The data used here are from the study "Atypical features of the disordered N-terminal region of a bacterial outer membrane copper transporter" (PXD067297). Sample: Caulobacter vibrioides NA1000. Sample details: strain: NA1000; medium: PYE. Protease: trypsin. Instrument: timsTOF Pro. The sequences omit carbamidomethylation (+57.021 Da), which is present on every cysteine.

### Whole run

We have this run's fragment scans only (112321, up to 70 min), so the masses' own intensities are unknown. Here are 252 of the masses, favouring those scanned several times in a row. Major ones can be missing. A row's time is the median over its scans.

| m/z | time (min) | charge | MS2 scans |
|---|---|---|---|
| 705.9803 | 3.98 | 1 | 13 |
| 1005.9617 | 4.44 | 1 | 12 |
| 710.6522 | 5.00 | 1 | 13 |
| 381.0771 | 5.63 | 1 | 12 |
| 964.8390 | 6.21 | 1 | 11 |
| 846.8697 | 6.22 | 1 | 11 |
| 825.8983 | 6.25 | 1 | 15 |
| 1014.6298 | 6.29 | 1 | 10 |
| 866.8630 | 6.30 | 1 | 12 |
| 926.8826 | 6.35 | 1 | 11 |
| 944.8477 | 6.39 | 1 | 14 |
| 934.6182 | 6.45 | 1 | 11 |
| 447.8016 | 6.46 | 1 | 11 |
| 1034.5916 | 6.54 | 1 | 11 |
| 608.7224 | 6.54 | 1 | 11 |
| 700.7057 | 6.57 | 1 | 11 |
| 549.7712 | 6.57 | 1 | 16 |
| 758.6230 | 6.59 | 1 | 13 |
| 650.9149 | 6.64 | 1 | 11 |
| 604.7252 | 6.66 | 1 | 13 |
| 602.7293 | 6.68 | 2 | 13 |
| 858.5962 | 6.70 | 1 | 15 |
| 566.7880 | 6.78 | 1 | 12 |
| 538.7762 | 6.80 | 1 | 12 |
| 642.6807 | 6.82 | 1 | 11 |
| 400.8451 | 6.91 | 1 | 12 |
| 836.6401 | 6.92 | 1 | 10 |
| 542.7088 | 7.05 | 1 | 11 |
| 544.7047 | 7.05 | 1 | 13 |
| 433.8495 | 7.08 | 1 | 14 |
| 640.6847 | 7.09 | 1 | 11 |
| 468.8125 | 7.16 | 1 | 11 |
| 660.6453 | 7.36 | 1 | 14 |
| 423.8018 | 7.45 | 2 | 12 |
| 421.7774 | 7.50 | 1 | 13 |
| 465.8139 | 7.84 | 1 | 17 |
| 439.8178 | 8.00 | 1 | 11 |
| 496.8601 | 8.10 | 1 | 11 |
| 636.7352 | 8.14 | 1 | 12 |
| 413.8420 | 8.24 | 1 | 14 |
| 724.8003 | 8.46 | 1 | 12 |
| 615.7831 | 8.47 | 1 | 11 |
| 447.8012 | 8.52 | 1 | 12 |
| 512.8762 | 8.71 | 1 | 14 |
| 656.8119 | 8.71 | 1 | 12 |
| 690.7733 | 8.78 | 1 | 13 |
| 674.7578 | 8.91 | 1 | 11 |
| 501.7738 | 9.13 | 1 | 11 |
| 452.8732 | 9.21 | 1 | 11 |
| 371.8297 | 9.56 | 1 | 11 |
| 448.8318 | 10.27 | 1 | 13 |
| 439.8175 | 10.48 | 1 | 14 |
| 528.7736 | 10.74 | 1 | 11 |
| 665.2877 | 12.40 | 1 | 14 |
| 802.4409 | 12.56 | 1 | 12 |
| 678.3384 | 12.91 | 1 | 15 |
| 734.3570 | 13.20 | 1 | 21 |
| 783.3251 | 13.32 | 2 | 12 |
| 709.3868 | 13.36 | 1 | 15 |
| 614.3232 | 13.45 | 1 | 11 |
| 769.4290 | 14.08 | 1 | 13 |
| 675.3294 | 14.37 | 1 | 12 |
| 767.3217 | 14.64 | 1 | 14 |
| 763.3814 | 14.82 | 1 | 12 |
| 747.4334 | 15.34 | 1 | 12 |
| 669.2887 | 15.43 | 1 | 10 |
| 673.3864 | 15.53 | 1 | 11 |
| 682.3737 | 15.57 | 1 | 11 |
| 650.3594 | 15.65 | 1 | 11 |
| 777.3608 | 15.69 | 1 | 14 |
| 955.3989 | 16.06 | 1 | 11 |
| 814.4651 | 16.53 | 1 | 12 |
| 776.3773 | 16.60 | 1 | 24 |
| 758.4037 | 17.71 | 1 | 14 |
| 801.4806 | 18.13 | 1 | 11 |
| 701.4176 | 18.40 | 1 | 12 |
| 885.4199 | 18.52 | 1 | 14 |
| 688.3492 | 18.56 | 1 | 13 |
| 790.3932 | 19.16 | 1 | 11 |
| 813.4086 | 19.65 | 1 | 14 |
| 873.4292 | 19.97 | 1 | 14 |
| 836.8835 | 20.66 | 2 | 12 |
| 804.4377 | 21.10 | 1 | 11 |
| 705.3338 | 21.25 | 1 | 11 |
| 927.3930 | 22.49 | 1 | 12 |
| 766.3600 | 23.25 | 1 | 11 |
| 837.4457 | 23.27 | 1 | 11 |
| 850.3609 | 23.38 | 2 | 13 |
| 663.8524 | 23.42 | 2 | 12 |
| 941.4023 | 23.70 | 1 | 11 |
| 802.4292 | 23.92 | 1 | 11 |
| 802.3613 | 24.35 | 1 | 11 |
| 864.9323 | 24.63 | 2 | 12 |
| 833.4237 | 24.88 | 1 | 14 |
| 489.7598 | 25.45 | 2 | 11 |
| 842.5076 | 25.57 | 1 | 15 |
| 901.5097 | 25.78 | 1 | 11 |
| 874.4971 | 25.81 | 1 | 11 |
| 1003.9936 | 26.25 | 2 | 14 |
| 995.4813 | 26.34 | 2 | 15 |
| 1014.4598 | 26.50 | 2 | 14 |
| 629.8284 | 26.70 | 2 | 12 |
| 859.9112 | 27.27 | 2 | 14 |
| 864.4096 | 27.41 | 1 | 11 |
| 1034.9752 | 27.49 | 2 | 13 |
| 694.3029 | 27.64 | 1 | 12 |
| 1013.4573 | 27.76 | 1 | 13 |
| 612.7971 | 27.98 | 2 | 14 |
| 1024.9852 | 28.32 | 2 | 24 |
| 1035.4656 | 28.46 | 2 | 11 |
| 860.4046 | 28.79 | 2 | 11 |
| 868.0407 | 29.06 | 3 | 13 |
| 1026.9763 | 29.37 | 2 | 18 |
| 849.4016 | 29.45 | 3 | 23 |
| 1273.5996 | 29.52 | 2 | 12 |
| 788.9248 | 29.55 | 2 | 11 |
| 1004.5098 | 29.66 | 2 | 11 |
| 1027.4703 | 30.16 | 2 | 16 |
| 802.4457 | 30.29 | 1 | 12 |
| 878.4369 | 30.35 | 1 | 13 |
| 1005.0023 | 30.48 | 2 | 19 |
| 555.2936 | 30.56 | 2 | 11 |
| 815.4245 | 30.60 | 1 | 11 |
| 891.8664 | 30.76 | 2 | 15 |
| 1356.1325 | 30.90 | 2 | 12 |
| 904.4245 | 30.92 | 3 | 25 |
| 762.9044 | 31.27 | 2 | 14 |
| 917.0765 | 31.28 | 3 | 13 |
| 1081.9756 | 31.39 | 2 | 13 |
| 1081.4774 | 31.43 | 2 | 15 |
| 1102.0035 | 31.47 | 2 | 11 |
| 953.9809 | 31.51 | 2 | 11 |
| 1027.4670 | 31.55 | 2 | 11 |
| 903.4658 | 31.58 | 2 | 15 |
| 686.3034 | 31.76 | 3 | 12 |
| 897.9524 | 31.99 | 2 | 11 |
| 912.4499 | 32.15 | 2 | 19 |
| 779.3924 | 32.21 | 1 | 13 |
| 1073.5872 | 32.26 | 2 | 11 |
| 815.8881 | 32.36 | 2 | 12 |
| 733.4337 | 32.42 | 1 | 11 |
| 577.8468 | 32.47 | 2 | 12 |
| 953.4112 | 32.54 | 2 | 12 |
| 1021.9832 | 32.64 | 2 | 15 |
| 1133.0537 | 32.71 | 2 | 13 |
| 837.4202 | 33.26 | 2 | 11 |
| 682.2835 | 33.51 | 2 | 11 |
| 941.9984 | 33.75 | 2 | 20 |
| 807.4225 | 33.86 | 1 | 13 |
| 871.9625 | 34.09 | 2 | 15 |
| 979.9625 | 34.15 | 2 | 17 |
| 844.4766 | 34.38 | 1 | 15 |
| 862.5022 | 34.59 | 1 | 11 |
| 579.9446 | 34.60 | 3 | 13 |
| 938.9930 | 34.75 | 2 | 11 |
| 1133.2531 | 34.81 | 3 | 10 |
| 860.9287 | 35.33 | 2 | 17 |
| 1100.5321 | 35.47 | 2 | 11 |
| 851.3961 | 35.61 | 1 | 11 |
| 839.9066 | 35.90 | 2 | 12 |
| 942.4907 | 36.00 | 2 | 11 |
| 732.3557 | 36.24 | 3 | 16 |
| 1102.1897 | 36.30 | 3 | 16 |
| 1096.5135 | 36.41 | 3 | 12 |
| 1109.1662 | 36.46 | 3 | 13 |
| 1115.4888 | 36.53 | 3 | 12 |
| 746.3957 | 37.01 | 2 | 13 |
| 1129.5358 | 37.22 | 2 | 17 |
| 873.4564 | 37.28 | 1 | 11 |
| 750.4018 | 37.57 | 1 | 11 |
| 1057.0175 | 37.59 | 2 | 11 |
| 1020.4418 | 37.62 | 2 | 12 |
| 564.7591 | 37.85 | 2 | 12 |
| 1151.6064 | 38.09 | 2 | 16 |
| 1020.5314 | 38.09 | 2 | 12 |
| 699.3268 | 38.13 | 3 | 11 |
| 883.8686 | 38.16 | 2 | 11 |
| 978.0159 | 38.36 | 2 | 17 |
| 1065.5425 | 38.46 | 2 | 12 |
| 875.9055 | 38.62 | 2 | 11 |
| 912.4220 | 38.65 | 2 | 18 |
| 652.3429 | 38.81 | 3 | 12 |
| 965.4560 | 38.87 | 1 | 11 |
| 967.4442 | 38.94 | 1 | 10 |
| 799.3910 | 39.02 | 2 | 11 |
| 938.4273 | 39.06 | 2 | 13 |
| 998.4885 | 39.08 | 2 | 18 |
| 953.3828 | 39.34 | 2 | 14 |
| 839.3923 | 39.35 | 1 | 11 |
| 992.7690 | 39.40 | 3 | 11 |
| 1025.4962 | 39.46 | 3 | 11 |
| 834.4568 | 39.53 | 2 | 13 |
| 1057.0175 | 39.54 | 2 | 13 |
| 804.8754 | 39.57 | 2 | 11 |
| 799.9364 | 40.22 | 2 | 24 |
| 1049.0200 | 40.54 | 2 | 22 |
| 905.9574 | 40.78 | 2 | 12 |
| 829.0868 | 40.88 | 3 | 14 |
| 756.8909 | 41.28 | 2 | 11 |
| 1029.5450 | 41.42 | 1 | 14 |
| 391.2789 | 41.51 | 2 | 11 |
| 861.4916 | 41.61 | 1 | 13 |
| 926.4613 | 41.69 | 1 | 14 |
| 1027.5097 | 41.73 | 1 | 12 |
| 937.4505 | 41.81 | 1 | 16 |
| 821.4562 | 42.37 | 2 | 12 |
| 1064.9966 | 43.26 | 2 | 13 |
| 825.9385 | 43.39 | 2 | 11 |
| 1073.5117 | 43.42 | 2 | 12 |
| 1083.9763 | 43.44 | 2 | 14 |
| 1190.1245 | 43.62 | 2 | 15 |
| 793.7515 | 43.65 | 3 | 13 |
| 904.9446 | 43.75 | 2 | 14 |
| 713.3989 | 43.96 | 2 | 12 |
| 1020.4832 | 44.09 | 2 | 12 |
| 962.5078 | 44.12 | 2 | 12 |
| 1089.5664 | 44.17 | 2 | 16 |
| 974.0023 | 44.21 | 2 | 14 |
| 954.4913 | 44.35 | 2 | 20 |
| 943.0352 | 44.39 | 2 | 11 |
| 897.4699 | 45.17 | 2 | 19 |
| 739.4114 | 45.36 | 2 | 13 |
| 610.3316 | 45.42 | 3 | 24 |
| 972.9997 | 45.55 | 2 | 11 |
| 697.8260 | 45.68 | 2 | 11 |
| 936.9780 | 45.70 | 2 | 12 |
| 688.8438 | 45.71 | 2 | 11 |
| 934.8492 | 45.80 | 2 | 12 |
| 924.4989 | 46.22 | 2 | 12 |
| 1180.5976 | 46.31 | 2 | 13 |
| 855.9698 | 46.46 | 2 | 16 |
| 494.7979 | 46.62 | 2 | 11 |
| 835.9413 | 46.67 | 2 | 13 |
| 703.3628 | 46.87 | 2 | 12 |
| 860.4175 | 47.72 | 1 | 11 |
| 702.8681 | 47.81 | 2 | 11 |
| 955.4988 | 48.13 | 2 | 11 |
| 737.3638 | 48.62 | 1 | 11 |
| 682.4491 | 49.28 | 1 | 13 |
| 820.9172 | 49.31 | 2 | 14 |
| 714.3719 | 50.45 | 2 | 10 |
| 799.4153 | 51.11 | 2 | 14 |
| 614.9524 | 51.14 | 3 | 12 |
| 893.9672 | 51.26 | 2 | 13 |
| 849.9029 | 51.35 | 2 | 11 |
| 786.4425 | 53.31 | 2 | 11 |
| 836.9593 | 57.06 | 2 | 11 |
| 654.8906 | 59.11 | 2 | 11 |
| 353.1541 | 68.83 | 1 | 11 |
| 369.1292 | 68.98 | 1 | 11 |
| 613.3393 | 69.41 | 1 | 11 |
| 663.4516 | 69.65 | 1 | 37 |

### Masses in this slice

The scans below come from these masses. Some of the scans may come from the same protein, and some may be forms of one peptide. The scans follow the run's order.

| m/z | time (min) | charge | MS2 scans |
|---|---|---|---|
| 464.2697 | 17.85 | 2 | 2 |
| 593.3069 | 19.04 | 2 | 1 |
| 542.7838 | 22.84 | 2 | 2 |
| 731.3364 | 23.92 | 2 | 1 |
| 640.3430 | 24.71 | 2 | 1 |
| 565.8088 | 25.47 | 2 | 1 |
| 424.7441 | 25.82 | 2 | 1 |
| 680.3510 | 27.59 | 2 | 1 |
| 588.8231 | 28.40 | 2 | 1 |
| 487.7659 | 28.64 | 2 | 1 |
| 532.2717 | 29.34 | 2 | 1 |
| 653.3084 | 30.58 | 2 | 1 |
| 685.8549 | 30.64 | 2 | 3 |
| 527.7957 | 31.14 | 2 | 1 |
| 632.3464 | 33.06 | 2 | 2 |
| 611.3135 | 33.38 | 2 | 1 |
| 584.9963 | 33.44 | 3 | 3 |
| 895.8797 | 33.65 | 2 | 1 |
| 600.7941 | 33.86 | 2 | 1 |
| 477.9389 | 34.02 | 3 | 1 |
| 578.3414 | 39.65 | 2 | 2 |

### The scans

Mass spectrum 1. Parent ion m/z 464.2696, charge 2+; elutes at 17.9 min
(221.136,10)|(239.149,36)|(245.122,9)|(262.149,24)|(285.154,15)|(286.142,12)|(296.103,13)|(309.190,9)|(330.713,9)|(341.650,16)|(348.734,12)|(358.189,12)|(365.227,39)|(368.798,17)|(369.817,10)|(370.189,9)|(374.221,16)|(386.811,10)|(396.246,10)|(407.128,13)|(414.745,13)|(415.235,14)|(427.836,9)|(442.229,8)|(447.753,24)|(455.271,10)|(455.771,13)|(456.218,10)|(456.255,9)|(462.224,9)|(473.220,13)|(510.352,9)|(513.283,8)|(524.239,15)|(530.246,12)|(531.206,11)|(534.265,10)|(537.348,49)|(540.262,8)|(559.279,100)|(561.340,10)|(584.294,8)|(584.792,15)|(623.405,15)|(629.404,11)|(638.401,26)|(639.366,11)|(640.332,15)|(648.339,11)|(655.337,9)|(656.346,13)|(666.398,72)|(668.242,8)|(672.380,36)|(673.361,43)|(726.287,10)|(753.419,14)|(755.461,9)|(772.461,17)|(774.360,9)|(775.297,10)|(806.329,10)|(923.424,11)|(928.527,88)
Best candidate: VRLPAESR
Posterior probability: 0.99
Competing matches: none found
From: Cation/multidrug efflux pump AcrB (acrB, A0A0H3CCS3)
What each peak is: 262.149 y2; 462.224 y4; 559.279 y5; 672.380 y6; 414.745 y7^2; 537.348 b5; 666.398 b6; 753.419 b7; 245.122 y2-NH3; 655.337 y6-NH3; 239.149 b2-NH3; 455.271 precursor-H2O^2

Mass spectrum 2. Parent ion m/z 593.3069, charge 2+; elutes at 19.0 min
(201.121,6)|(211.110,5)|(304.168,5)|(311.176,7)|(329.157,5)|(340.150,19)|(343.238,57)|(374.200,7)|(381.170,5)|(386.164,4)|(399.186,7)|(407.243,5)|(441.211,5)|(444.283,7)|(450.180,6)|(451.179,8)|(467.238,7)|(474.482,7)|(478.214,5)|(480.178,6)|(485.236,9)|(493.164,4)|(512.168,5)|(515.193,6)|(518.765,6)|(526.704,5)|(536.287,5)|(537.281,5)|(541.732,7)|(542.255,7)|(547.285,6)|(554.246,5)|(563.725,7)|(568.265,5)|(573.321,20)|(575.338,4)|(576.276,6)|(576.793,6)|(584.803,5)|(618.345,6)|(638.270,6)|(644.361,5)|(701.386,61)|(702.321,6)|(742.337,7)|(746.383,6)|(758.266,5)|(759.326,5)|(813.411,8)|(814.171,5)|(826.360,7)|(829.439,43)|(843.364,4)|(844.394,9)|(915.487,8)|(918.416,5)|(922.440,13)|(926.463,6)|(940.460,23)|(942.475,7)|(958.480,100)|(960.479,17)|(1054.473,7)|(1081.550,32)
Best candidate: NIEQGAETPVK
Posterior probability: 0.99
Competing matches: none found
From: TetR family transcriptional regulator (CCNA_00769, A0A0H3C4K4)
What each peak is: 343.238 y3; 444.283 y4; 573.321 y5; 644.361 y6; 701.386 y7; 829.439 y8; 958.480 y9; 536.287 y10^2; 485.236 b4; 542.255 b5; 742.337 b7; 940.460 y9-H2O; 211.110 b2-NH3; 340.150 b3-NH3; 826.360 b8-NH3; 922.440 b9-H2O; 584.803 precursor-NH3^2; 386.164 internal-EQGA; 399.186 internal-AETP

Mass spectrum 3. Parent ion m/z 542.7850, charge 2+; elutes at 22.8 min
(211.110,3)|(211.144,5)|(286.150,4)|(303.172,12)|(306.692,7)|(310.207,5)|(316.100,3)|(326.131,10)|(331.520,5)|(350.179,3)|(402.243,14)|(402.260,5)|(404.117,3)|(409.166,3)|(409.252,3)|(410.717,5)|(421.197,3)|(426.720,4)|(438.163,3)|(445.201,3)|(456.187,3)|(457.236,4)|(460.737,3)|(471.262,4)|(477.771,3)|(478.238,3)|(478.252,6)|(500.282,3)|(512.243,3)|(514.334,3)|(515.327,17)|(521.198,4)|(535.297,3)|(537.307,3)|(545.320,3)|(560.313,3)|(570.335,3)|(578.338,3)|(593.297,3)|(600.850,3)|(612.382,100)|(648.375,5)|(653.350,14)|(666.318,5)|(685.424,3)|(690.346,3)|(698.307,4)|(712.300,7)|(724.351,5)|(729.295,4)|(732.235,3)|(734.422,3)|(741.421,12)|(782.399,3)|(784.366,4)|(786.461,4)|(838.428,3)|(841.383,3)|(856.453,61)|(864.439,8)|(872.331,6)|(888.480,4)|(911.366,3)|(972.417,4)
Best candidate: EVDEPLVQR
Posterior probability: 0.99
Competing matches: none found
From: Cation/multidrug efflux pump AcrB (acrB, A0A0H3CCS3)
What each peak is: 303.172 y2; 402.243 y3; 515.327 y4; 612.382 y5; 306.692 y5^2; 741.421 y6; 856.453 y7; 478.252 y8^2; 782.399 b7; 286.150 y2-NH3; 838.428 y7-H2O; 211.110 b2-H2O; 326.131 b3-H2O; 211.144 internal-PL

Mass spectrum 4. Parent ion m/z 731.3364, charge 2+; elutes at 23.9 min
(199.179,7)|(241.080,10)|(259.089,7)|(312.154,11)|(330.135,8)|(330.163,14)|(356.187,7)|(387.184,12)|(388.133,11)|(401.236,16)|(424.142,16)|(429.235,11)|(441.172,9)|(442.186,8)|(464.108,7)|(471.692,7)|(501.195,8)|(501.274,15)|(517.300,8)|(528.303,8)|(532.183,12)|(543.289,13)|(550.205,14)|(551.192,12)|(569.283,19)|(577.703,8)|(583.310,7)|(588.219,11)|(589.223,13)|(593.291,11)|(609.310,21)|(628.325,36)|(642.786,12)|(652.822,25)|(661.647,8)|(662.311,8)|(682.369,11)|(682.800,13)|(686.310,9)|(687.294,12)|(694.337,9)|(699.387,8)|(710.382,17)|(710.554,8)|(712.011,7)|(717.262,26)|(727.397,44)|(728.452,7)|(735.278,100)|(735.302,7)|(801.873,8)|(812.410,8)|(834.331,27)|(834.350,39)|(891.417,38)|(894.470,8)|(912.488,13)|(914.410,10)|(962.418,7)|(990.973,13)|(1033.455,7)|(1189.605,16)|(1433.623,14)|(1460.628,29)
Best candidate: LTDVAQVGQGSEEE
Posterior probability: 0.90
Competing matches: none found
From: Cation/multidrug efflux pump AcrB (acrB, A0A0H3CCS3)
What each peak is: 550.205 y5; 735.278 y7; 834.350 y8; 962.418 y9; 1033.455 y10; 330.163 b3; 429.235 b4; 628.325 b6; 727.397 b7; 912.488 b9; 259.089 y2-H2O; 388.133 y3-H2O; 532.183 y5-H2O; 717.262 y7-H2O; 312.154 b3-H2O; 710.382 b7-NH3; 894.470 b9-H2O

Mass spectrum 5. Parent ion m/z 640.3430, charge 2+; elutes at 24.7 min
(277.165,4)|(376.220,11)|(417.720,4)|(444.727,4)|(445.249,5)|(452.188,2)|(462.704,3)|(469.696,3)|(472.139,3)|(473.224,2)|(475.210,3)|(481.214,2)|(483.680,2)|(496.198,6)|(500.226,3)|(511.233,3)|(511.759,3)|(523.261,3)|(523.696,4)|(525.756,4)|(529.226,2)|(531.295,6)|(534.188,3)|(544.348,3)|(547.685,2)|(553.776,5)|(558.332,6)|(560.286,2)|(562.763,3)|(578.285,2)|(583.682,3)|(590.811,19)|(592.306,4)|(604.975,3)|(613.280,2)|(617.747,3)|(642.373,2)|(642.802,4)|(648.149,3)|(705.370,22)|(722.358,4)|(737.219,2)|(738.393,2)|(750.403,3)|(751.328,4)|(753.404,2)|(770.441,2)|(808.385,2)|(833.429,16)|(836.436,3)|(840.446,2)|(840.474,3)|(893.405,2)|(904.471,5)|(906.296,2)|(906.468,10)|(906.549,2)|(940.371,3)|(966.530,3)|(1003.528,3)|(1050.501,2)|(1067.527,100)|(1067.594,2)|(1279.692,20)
Best candidate: VIYAQM(+15.99)IQAAR
Posterior probability: 0.99
Competing matches: none found
From: TetR family transcriptional regulator (CCNA_00769, A0A0H3C4K4)
What each peak is: 445.249 y4; 558.332 y5; 705.370 y6; 833.429 y7; 904.471 y8; 1067.527 y9; 590.811 y10^2; 376.220 b3; 722.358 b6; 1003.528 y9-CH4SO; 1050.501 y9-NH3; 525.756 y9-NH3^2

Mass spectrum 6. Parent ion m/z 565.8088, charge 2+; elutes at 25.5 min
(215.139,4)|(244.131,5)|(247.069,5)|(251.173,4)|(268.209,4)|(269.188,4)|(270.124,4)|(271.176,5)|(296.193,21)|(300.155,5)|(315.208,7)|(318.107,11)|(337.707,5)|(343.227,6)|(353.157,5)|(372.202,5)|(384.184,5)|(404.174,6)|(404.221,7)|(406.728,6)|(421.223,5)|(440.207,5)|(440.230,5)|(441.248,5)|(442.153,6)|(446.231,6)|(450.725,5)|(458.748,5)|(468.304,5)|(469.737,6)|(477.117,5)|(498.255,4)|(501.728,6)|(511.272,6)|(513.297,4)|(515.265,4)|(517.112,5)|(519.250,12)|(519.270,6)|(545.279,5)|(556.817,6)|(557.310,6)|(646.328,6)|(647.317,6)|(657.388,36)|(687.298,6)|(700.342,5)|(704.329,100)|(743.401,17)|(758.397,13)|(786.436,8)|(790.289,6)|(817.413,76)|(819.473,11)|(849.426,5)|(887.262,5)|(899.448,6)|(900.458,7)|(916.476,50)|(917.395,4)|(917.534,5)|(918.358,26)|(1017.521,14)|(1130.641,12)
Best candidate: LTVLGQDASAR
Posterior probability: 0.99
Competing matches: none found
From: Heme:hemopexin-binding protein (CCNA_00639, A0A0H3C583)
What each peak is: 404.221 y4; 519.250 y5; 647.317 y6; 704.329 y7; 817.413 y8; 916.476 y9; 458.748 y9^2; 1017.521 y10; 215.139 b2; 687.298 y7-NH3; 899.448 y9-NH3; 296.193 b3-H2O; 556.817 precursor-H2O^2

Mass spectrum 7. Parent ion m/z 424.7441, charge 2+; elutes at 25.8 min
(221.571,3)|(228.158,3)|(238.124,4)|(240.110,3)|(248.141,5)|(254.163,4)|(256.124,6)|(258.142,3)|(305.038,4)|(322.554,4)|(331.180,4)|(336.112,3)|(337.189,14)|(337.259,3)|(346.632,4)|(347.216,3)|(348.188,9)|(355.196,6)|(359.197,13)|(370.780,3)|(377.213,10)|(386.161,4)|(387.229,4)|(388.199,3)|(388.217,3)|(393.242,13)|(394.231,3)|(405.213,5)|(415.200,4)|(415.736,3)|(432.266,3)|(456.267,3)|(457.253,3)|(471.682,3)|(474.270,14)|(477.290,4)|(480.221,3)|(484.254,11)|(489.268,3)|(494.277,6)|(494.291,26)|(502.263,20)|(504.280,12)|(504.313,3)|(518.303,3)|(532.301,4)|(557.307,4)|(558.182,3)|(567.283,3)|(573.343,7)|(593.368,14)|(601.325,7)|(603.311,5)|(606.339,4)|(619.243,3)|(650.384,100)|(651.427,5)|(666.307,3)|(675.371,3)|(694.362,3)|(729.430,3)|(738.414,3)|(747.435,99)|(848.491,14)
Best candidate: TPGVTFVK
Posterior probability: 0.99
Competing matches: none found
From: Cation/multidrug efflux pump AcrB (acrB, A0A0H3CCS3)
What each peak is: 494.291 y4; 593.368 y5; 650.384 y6; 747.435 y7; 355.196 b4; 603.311 b6; 729.430 y7-H2O; 337.189 b4-H2O; 415.736 precursor-H2O^2; 258.142 internal-GVT; 348.188 internal-VTF; 405.213 internal-GVTF; 502.263 internal-PGVTF

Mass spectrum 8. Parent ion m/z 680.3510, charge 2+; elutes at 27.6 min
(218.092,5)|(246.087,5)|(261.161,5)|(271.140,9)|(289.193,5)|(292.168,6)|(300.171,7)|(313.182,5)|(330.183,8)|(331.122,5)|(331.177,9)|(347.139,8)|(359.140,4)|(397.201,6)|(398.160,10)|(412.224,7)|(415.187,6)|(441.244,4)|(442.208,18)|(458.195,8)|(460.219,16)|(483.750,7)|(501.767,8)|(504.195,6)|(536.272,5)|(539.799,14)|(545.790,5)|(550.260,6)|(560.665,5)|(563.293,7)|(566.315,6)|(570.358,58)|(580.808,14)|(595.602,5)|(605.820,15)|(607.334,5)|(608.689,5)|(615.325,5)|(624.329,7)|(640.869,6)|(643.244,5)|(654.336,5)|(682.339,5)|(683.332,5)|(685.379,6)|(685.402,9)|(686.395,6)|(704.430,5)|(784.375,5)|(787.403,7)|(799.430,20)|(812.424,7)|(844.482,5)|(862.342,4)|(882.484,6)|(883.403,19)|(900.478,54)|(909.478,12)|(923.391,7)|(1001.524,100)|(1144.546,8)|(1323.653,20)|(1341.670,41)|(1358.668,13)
Best candidate: GGMLTTNDPALAAK
Posterior probability: 0.99
Competing matches: none found
From: WecE-family cell wall biogenesis enzyme (CCNA_00234, A0A0H3C5G4)
What each peak is: 289.193 y3; 570.358 y6; 685.379 y7; 799.430 y8; 900.478 y9; 1001.524 y10; 246.087 b3; 460.219 b5; 882.484 y9-H2O; 442.208 b5-H2O; 218.092 a3; 331.122 internal-TND

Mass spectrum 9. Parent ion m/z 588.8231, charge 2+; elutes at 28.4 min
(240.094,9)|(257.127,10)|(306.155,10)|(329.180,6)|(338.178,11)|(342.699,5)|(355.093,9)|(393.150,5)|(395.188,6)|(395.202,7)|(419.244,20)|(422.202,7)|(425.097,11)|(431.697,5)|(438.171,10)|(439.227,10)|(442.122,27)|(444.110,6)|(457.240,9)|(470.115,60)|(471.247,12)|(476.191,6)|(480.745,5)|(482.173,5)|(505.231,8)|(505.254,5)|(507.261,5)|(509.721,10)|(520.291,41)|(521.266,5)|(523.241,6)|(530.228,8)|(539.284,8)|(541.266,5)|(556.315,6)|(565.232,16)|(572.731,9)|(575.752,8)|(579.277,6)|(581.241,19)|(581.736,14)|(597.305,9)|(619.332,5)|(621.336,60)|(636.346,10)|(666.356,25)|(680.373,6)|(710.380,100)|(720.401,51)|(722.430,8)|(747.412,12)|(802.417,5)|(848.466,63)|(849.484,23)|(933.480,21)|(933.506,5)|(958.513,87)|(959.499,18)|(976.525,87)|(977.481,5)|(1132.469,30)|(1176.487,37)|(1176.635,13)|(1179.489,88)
Best candidate: TVQQVTTLMR
Posterior probability: 0.99
Competing matches: none found
From: Cation/multidrug efflux pump AcrB (acrB, A0A0H3CCS3)
What each peak is: 306.155 y2; 419.244 y3; 520.291 y4; 621.336 y5; 720.401 y6; 848.466 y7; 976.525 y8; 329.180 b3; 457.240 b4; 556.315 b5; 958.513 y8-H2O; 959.499 y8-NH3; 439.227 b4-H2O; 539.284 b5-NH3; 1176.635 precursor

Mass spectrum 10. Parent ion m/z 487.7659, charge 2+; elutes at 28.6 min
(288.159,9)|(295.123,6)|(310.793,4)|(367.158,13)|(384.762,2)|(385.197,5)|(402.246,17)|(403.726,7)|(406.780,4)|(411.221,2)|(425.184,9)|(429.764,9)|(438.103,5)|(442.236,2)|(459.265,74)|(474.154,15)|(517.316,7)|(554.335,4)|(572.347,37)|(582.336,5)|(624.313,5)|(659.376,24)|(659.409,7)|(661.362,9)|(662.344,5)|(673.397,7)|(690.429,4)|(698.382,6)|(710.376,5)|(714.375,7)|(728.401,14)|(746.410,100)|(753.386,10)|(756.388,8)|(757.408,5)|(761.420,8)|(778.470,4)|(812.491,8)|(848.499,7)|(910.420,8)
Best candidate: DLSSIGGGLR
Posterior probability: 0.99
Competing matches: none found
From: Heme:hemopexin-binding protein (CCNA_00639, A0A0H3C583)
What each peak is: 402.246 y4; 459.265 y5; 572.347 y6; 659.376 y7; 746.410 y8; 442.236 y5-NH3; 728.401 y8-H2O

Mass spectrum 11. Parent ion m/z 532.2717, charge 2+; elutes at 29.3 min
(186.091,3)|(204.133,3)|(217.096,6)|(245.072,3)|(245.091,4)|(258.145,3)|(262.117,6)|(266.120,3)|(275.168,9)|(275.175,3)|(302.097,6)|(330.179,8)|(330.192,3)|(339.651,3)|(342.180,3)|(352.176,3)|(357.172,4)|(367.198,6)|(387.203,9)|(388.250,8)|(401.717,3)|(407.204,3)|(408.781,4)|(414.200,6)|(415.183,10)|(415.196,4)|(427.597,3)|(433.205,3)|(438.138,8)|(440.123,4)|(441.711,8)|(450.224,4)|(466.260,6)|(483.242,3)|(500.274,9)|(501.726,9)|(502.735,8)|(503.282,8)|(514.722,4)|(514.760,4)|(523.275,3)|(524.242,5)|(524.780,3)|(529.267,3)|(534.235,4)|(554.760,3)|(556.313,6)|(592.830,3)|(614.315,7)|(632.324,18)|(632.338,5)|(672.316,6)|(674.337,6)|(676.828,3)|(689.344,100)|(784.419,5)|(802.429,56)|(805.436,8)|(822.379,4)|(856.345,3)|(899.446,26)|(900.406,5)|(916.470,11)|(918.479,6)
Best candidate: FNLGEDLQK
Posterior probability: 0.99
Competing matches: none found
From: Cation/multidrug efflux pump AcrB (acrB, A0A0H3CCS3)
What each peak is: 275.168 y2; 388.250 y3; 503.282 y4; 632.324 y5; 689.344 y6; 802.429 y7; 401.717 y7^2; 916.470 y8; 262.117 b2; 258.145 y2-NH3; 614.315 y5-H2O; 672.316 y6-NH3; 784.419 y7-H2O; 899.446 y8-NH3; 450.224 y8-NH3^2; 245.091 b2-NH3; 415.196 b4-NH3; 900.406 b8-NH3; 302.097 internal-GED; 414.200 internal-NLGE; 415.183 internal-LGED

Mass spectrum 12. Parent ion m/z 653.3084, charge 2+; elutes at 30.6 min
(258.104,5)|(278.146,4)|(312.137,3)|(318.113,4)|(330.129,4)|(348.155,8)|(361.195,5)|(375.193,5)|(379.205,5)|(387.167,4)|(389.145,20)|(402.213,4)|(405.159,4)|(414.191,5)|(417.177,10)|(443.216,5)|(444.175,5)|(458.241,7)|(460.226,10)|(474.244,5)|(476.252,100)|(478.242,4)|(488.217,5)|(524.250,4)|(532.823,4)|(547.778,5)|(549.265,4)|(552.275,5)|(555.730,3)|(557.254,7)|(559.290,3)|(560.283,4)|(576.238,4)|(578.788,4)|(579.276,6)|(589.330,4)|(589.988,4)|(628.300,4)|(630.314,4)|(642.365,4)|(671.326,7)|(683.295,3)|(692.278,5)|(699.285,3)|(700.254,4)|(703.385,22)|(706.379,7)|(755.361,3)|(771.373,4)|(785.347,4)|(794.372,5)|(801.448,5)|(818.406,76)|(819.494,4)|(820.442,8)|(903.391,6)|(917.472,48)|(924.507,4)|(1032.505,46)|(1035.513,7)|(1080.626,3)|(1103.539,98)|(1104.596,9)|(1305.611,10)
Best candidate: AMADVDNLPTMK
Posterior probability: 0.99
Competing matches: none found
From: Cation/multidrug efflux pump AcrB (acrB, A0A0H3CCS3)
What each peak is: 379.205 y3; 476.252 y4; 589.330 y5; 703.385 y6; 818.406 y7; 917.472 y8; 1032.505 y9; 1103.539 y10; 552.275 y10^2; 389.145 b4; 488.217 b5; 361.195 y3-H2O; 458.241 y4-H2O; 699.285 b7-H2O; 700.254 b7-NH3; 460.226 a5; 1305.611 precursor; 318.113 internal-MAD; 330.129 internal-DVD; 417.177 internal-MADV; 444.175 internal-DVDN

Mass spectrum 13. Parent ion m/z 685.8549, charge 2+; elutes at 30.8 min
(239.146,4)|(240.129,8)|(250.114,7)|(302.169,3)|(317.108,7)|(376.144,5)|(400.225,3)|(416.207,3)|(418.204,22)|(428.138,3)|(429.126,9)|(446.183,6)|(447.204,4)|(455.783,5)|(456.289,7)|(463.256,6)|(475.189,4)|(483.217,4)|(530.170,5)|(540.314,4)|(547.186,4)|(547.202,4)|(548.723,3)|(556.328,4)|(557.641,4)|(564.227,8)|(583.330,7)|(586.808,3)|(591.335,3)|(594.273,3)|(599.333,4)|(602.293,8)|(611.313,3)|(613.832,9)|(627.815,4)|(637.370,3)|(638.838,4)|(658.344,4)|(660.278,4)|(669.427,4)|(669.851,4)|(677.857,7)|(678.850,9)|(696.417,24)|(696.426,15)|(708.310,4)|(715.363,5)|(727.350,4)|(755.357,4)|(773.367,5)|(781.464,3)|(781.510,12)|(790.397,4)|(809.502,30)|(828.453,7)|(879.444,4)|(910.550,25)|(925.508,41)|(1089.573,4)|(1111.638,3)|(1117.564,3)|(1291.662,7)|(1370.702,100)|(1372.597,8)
Best candidate: PANYPILSDAPGR
Posterior probability: 0.75
Competing matches: something unlisted, 0.25
From: Metallophosphatase domain protein (CCNA_03353, A0A0H3CEN8), if the peptide is right
What each peak is: 400.225 y4; 602.293 y6; 715.363 y7; 828.453 y8; 925.508 y9; 463.256 y9^2; 1370.702 precursor

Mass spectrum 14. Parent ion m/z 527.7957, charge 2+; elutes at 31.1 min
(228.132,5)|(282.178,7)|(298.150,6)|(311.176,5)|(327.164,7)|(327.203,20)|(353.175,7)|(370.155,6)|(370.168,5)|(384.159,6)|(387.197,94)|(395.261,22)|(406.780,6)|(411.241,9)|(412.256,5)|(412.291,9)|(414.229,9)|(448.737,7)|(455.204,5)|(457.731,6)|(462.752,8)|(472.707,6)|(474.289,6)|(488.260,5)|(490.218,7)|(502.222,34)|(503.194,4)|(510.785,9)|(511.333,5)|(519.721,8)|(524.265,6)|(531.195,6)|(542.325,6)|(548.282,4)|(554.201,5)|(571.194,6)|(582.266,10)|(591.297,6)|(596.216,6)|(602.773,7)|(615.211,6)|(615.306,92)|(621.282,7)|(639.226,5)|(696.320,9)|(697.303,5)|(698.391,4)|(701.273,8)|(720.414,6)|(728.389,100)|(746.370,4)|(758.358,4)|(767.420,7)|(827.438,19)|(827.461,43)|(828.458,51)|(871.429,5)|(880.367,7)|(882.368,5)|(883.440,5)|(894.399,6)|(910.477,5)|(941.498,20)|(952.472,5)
Best candidate: INVIIDPDR
Posterior probability: 0.99
Competing matches: none found
From: Cation/multidrug efflux pump AcrB (acrB, A0A0H3CCS3)
What each peak is: 387.197 y3; 502.222 y4; 615.306 y5; 728.389 y6; 827.461 y7; 414.229 y7^2; 941.498 y8; 228.132 b2; 327.203 b3; 370.168 y3-NH3

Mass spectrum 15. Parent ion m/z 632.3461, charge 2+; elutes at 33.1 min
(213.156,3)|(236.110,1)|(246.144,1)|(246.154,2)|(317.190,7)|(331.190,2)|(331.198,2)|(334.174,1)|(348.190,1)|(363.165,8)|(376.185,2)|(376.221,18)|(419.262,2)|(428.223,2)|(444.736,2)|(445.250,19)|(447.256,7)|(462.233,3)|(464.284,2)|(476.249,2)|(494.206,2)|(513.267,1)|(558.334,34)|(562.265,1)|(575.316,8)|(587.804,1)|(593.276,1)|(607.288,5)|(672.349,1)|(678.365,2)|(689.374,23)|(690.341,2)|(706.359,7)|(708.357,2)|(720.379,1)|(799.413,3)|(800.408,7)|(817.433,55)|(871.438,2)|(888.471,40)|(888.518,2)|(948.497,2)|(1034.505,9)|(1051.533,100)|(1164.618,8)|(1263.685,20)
Compared with scan 5, this peptide measures about 15.99 Da lighter. Shared peaks include that scan's b3, y4 and y5. Moved by the same mass: scan 5's b6 to 706.359, y6 to 689.374, y7 to 817.433, y8 to 888.471, y9 to 1051.533.
Best candidate: VIYAQMIQAAR
Posterior probability: 0.99
Competing matches: none found
From: TetR family transcriptional regulator (CCNA_00769, A0A0H3C4K4)
What each peak is: 246.154 y2; 317.190 y3; 445.250 y4; 558.334 y5; 689.374 y6; 817.433 y7; 888.471 y8; 444.736 y8^2; 1051.533 y9; 1164.618 y10; 213.156 b2; 376.221 b3; 447.256 b4; 575.316 b5; 706.359 b6; 428.223 y4-NH3; 672.349 y6-NH3; 800.408 y7-NH3; 871.438 y8-NH3; 1034.505 y9-NH3; 419.262 a4; 678.365 a6; 1263.685 precursor; 348.190 internal-IYA; 363.165 internal-YAQ; 476.249 internal-IYAQ; 494.206 internal-YAQM

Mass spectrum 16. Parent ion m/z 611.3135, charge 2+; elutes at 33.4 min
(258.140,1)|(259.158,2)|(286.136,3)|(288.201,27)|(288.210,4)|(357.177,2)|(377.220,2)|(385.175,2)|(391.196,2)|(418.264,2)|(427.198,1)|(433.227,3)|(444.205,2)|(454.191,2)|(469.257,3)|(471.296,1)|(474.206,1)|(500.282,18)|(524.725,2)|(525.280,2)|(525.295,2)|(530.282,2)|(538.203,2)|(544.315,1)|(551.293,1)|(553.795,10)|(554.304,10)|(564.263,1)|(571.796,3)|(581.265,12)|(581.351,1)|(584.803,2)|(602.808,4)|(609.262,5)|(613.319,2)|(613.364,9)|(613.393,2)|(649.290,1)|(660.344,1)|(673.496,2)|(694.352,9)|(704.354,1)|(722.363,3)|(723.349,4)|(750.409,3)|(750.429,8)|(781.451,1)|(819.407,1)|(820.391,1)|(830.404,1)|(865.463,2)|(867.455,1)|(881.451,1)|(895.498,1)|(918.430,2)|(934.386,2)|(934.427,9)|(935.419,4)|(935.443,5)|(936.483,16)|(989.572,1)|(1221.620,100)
Best candidate: DGLADHLPDLR
Posterior probability: 0.99
Competing matches: none found
From: Metallophosphatase domain protein (CCNA_03353, A0A0H3CEN8)
What each peak is: 288.201 y2; 500.282 y4; 613.364 y5; 750.429 y6; 865.463 y7; 433.227 y7^2; 936.483 y8; 525.295 y9^2; 553.795 y10^2; 286.136 b3; 357.177 b4; 609.262 b6; 819.407 b8; 934.427 b9; 454.191 b5-H2O; 581.265 a6; 602.808 precursor-NH3^2; 1221.620 precursor

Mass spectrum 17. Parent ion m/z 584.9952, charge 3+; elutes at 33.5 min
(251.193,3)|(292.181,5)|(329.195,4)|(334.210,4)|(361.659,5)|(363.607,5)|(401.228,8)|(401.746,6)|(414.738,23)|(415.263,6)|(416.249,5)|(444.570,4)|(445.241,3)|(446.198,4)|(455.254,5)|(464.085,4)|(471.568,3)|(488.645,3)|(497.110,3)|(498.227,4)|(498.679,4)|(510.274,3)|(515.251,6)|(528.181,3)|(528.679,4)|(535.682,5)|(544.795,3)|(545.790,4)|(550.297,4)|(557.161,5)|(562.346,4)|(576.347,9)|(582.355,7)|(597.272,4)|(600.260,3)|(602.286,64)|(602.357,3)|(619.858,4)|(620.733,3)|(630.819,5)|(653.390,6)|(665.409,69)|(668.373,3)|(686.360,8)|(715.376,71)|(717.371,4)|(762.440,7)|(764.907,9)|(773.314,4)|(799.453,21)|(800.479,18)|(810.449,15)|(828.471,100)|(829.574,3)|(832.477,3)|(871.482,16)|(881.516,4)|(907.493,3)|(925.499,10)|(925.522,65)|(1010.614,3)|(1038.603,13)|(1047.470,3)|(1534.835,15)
Best candidate: LIRPANYPILSDAPGR
Posterior probability: 0.90
Competing matches: none found
From: Metallophosphatase domain protein (CCNA_03353, A0A0H3CEN8)
What each peak is: 329.195 y3; 515.251 y5; 602.286 y6; 715.376 y7; 925.499 y9; 544.795 y10^2; 665.409 b6; 828.471 b7; 414.738 b7^2; 925.522 b8; 1038.603 b9; 576.347 b10^2; 619.858 b11^2; 498.227 y5-NH3; 907.493 y9-H2O; 810.449 b7-H2O; 668.373 b12-H2O^2; 800.479 a7; 1010.614 a9; 446.198 internal-PANY

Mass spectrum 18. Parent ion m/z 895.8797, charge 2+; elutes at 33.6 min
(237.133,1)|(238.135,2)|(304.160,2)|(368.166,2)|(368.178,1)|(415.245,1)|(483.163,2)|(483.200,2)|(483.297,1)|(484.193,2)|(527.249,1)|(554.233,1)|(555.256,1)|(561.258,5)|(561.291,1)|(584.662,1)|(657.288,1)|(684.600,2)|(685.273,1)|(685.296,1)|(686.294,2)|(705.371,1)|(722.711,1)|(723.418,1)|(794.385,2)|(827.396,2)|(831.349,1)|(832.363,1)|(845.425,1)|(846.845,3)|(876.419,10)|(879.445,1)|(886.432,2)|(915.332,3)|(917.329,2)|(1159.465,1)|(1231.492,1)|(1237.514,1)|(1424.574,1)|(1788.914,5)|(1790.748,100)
Best candidate: VHMDAMDDPFAAADRE
Posterior probability: 0.99
Competing matches: none found
From: Metallophosphatase domain protein (CCNA_03353, A0A0H3CEN8)
What each peak is: 304.160 y2; 561.258 y5; 876.419 y8; 1237.514 y11; 237.133 b2; 368.178 b3; 483.200 b4; 554.233 b5; 685.273 b6; 915.332 b8; 1159.465 b10; 1790.748 precursor

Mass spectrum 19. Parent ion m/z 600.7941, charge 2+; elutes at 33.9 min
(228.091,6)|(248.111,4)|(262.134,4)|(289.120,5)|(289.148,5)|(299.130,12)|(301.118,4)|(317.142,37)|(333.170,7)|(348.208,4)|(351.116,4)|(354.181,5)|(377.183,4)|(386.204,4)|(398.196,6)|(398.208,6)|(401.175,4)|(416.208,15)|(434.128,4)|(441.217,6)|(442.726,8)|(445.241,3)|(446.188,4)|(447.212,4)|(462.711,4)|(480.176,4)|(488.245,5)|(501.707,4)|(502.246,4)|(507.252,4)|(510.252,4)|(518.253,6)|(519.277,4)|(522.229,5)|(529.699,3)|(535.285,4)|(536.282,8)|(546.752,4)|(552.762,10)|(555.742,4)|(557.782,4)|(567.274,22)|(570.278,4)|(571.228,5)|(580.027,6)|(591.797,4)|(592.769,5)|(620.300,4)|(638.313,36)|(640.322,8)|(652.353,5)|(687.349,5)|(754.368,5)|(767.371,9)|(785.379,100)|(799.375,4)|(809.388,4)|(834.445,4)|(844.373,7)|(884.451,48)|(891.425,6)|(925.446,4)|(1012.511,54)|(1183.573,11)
Best candidate: STGAVFASFADK
Posterior probability: 0.90
Competing matches: none found
From: TetR family transcriptional regulator (CCNA_00769, A0A0H3C4K4)
What each peak is: 262.134 y2; 333.170 y3; 567.274 y5; 638.313 y6; 785.379 y7; 884.451 y8; 442.726 y8^2; 1012.511 y10; 317.142 b4; 416.208 b5; 620.300 y6-H2O; 767.371 y7-H2O; 299.130 b4-H2O; 398.208 b5-H2O; 289.148 a4; 591.797 precursor-H2O^2

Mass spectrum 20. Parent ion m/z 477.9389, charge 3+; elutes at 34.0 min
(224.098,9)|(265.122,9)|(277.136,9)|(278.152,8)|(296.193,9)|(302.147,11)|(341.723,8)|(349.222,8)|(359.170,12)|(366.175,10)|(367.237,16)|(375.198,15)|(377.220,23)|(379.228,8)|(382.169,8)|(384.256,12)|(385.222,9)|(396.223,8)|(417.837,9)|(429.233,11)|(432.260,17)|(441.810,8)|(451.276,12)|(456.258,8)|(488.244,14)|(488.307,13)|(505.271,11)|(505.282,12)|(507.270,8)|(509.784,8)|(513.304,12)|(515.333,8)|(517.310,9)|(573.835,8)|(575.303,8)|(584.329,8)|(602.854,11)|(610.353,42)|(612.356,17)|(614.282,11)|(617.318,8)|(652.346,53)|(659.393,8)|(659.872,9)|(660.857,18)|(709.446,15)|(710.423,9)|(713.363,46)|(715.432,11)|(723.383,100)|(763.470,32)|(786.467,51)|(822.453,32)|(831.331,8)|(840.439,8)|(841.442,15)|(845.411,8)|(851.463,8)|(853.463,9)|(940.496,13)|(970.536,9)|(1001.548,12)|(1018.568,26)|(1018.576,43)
Best candidate: LDGKPVVAFQVMK
Posterior probability: 0.99
Competing matches: none found
From: Cation/multidrug efflux pump AcrB (acrB, A0A0H3CCS3)
What each peak is: 278.152 y2; 377.220 y3; 505.282 y4; 652.346 y5; 723.383 y6; 822.453 y7; 1018.576 y9; 509.784 y9^2; 573.835 y10^2; 659.872 y12^2; 610.353 b6; 488.244 y4-NH3; 1001.548 y9-NH3; 396.223 b4-H2O; 375.198 internal-FQV

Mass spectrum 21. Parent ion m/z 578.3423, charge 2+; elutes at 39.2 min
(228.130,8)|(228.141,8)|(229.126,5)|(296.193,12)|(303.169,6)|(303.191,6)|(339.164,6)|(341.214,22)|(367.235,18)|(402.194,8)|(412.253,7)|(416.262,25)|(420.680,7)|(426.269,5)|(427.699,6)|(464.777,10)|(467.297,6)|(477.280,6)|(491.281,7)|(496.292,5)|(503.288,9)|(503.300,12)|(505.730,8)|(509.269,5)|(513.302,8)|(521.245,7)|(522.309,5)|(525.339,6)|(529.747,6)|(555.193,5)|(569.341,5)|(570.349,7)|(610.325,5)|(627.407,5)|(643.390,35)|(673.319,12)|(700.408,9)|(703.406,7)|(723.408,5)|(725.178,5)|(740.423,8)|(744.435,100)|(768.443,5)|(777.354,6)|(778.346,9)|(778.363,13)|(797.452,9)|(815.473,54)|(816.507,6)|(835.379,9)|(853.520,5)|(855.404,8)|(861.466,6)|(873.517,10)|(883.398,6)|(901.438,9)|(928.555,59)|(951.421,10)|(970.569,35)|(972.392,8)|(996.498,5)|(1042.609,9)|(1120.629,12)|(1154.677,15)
Best candidate: LNLATNLIGAR
Posterior probability: 0.99
Competing matches: none found
From: Heme:hemopexin-binding protein (CCNA_00639, A0A0H3C583)
What each peak is: 416.262 y4; 643.390 y6; 744.435 y7; 815.473 y8; 928.555 y9; 464.777 y9^2; 1042.609 y10; 341.214 b3; 412.253 b4; 513.302 b5; 740.423 b7; 853.520 b8; 229.126 y2-NH3; 797.452 y8-H2O; 610.325 b6-NH3; 723.408 b7-NH3; 569.341 precursor-H2O^2

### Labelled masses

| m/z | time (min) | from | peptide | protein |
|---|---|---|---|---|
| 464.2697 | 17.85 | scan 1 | VRLPAESR | acrB |
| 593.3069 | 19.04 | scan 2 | NIEQGAETPVK | TetR family transcriptional regulator (A0A0H3C4K4) |
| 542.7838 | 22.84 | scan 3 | EVDEPLVQR | acrB |
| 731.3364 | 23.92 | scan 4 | LTDVAQVGQGSEEE | acrB |
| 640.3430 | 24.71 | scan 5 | VIYAQM(+15.99)IQAAR | TetR family transcriptional regulator (A0A0H3C4K4) |
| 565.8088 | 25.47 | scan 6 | LTVLGQDASAR | Heme:hemopexin-binding protein (A0A0H3C583) |
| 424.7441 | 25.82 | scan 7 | TPGVTFVK | acrB |
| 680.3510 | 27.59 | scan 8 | GGMLTTNDPALAAK | WecE-family cell wall biogenesis enzyme (A0A0H3C5G4) |
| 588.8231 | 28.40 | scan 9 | TVQQVTTLMR | acrB |
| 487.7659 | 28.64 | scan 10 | DLSSIGGGLR | Heme:hemopexin-binding protein (A0A0H3C583) |
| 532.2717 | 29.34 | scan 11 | FNLGEDLQK | acrB |
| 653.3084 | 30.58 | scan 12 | AMADVDNLPTMK | acrB |
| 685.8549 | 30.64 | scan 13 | PANYPILSDAPGR (uncertain) | Metallophosphatase domain protein (A0A0H3CEN8), if the peptide is right |
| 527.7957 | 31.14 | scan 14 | INVIIDPDR | acrB |
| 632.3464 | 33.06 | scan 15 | VIYAQMIQAAR | TetR family transcriptional regulator (A0A0H3C4K4) |
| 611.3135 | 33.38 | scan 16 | DGLADHLPDLR | Metallophosphatase domain protein (A0A0H3CEN8) |
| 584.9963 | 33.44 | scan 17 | LIRPANYPILSDAPGR | Metallophosphatase domain protein (A0A0H3CEN8) |
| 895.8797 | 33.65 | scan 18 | VHMDAMDDPFAAADRE | Metallophosphatase domain protein (A0A0H3CEN8) |
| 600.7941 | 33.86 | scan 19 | STGAVFASFADK | TetR family transcriptional regulator (A0A0H3C4K4) |
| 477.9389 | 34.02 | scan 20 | LDGKPVVAFQVMK | acrB |
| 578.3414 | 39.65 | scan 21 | LNLATNLIGAR | Heme:hemopexin-binding protein (A0A0H3C583) |

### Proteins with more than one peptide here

- Scans 1, 3, 4, 7, 9, 11, 12, 14 and 20: 9 peptides of Cation/multidrug efflux pump AcrB (acrB, A0A0H3CCS3). These scans cover residues 109-117, 136-144, 198-206, 269-282, 288-300, 324-331, 581-590, 757-764 and 824-835 of its 1041 residues.
- Scans 2, 5, 15 and 19: 3 peptides of TetR family transcriptional regulator (CCNA_00769, A0A0H3C4K4). These scans cover residues 7-17, 60-71 and 85-95 of its 215 residues.
- Scans 6, 10 and 21: 3 peptides of Heme:hemopexin-binding protein (CCNA_00639, A0A0H3C583). These scans cover residues 116-126, 270-280 and 475-484 of its 541 residues.
- Scans 16, 17 and 18: 3 peptides of Metallophosphatase domain protein (CCNA_03353, A0A0H3CEN8). These scans cover residues 20-30, 89-104 and 126-141 of its 277 residues. Scan 13 may belong here too.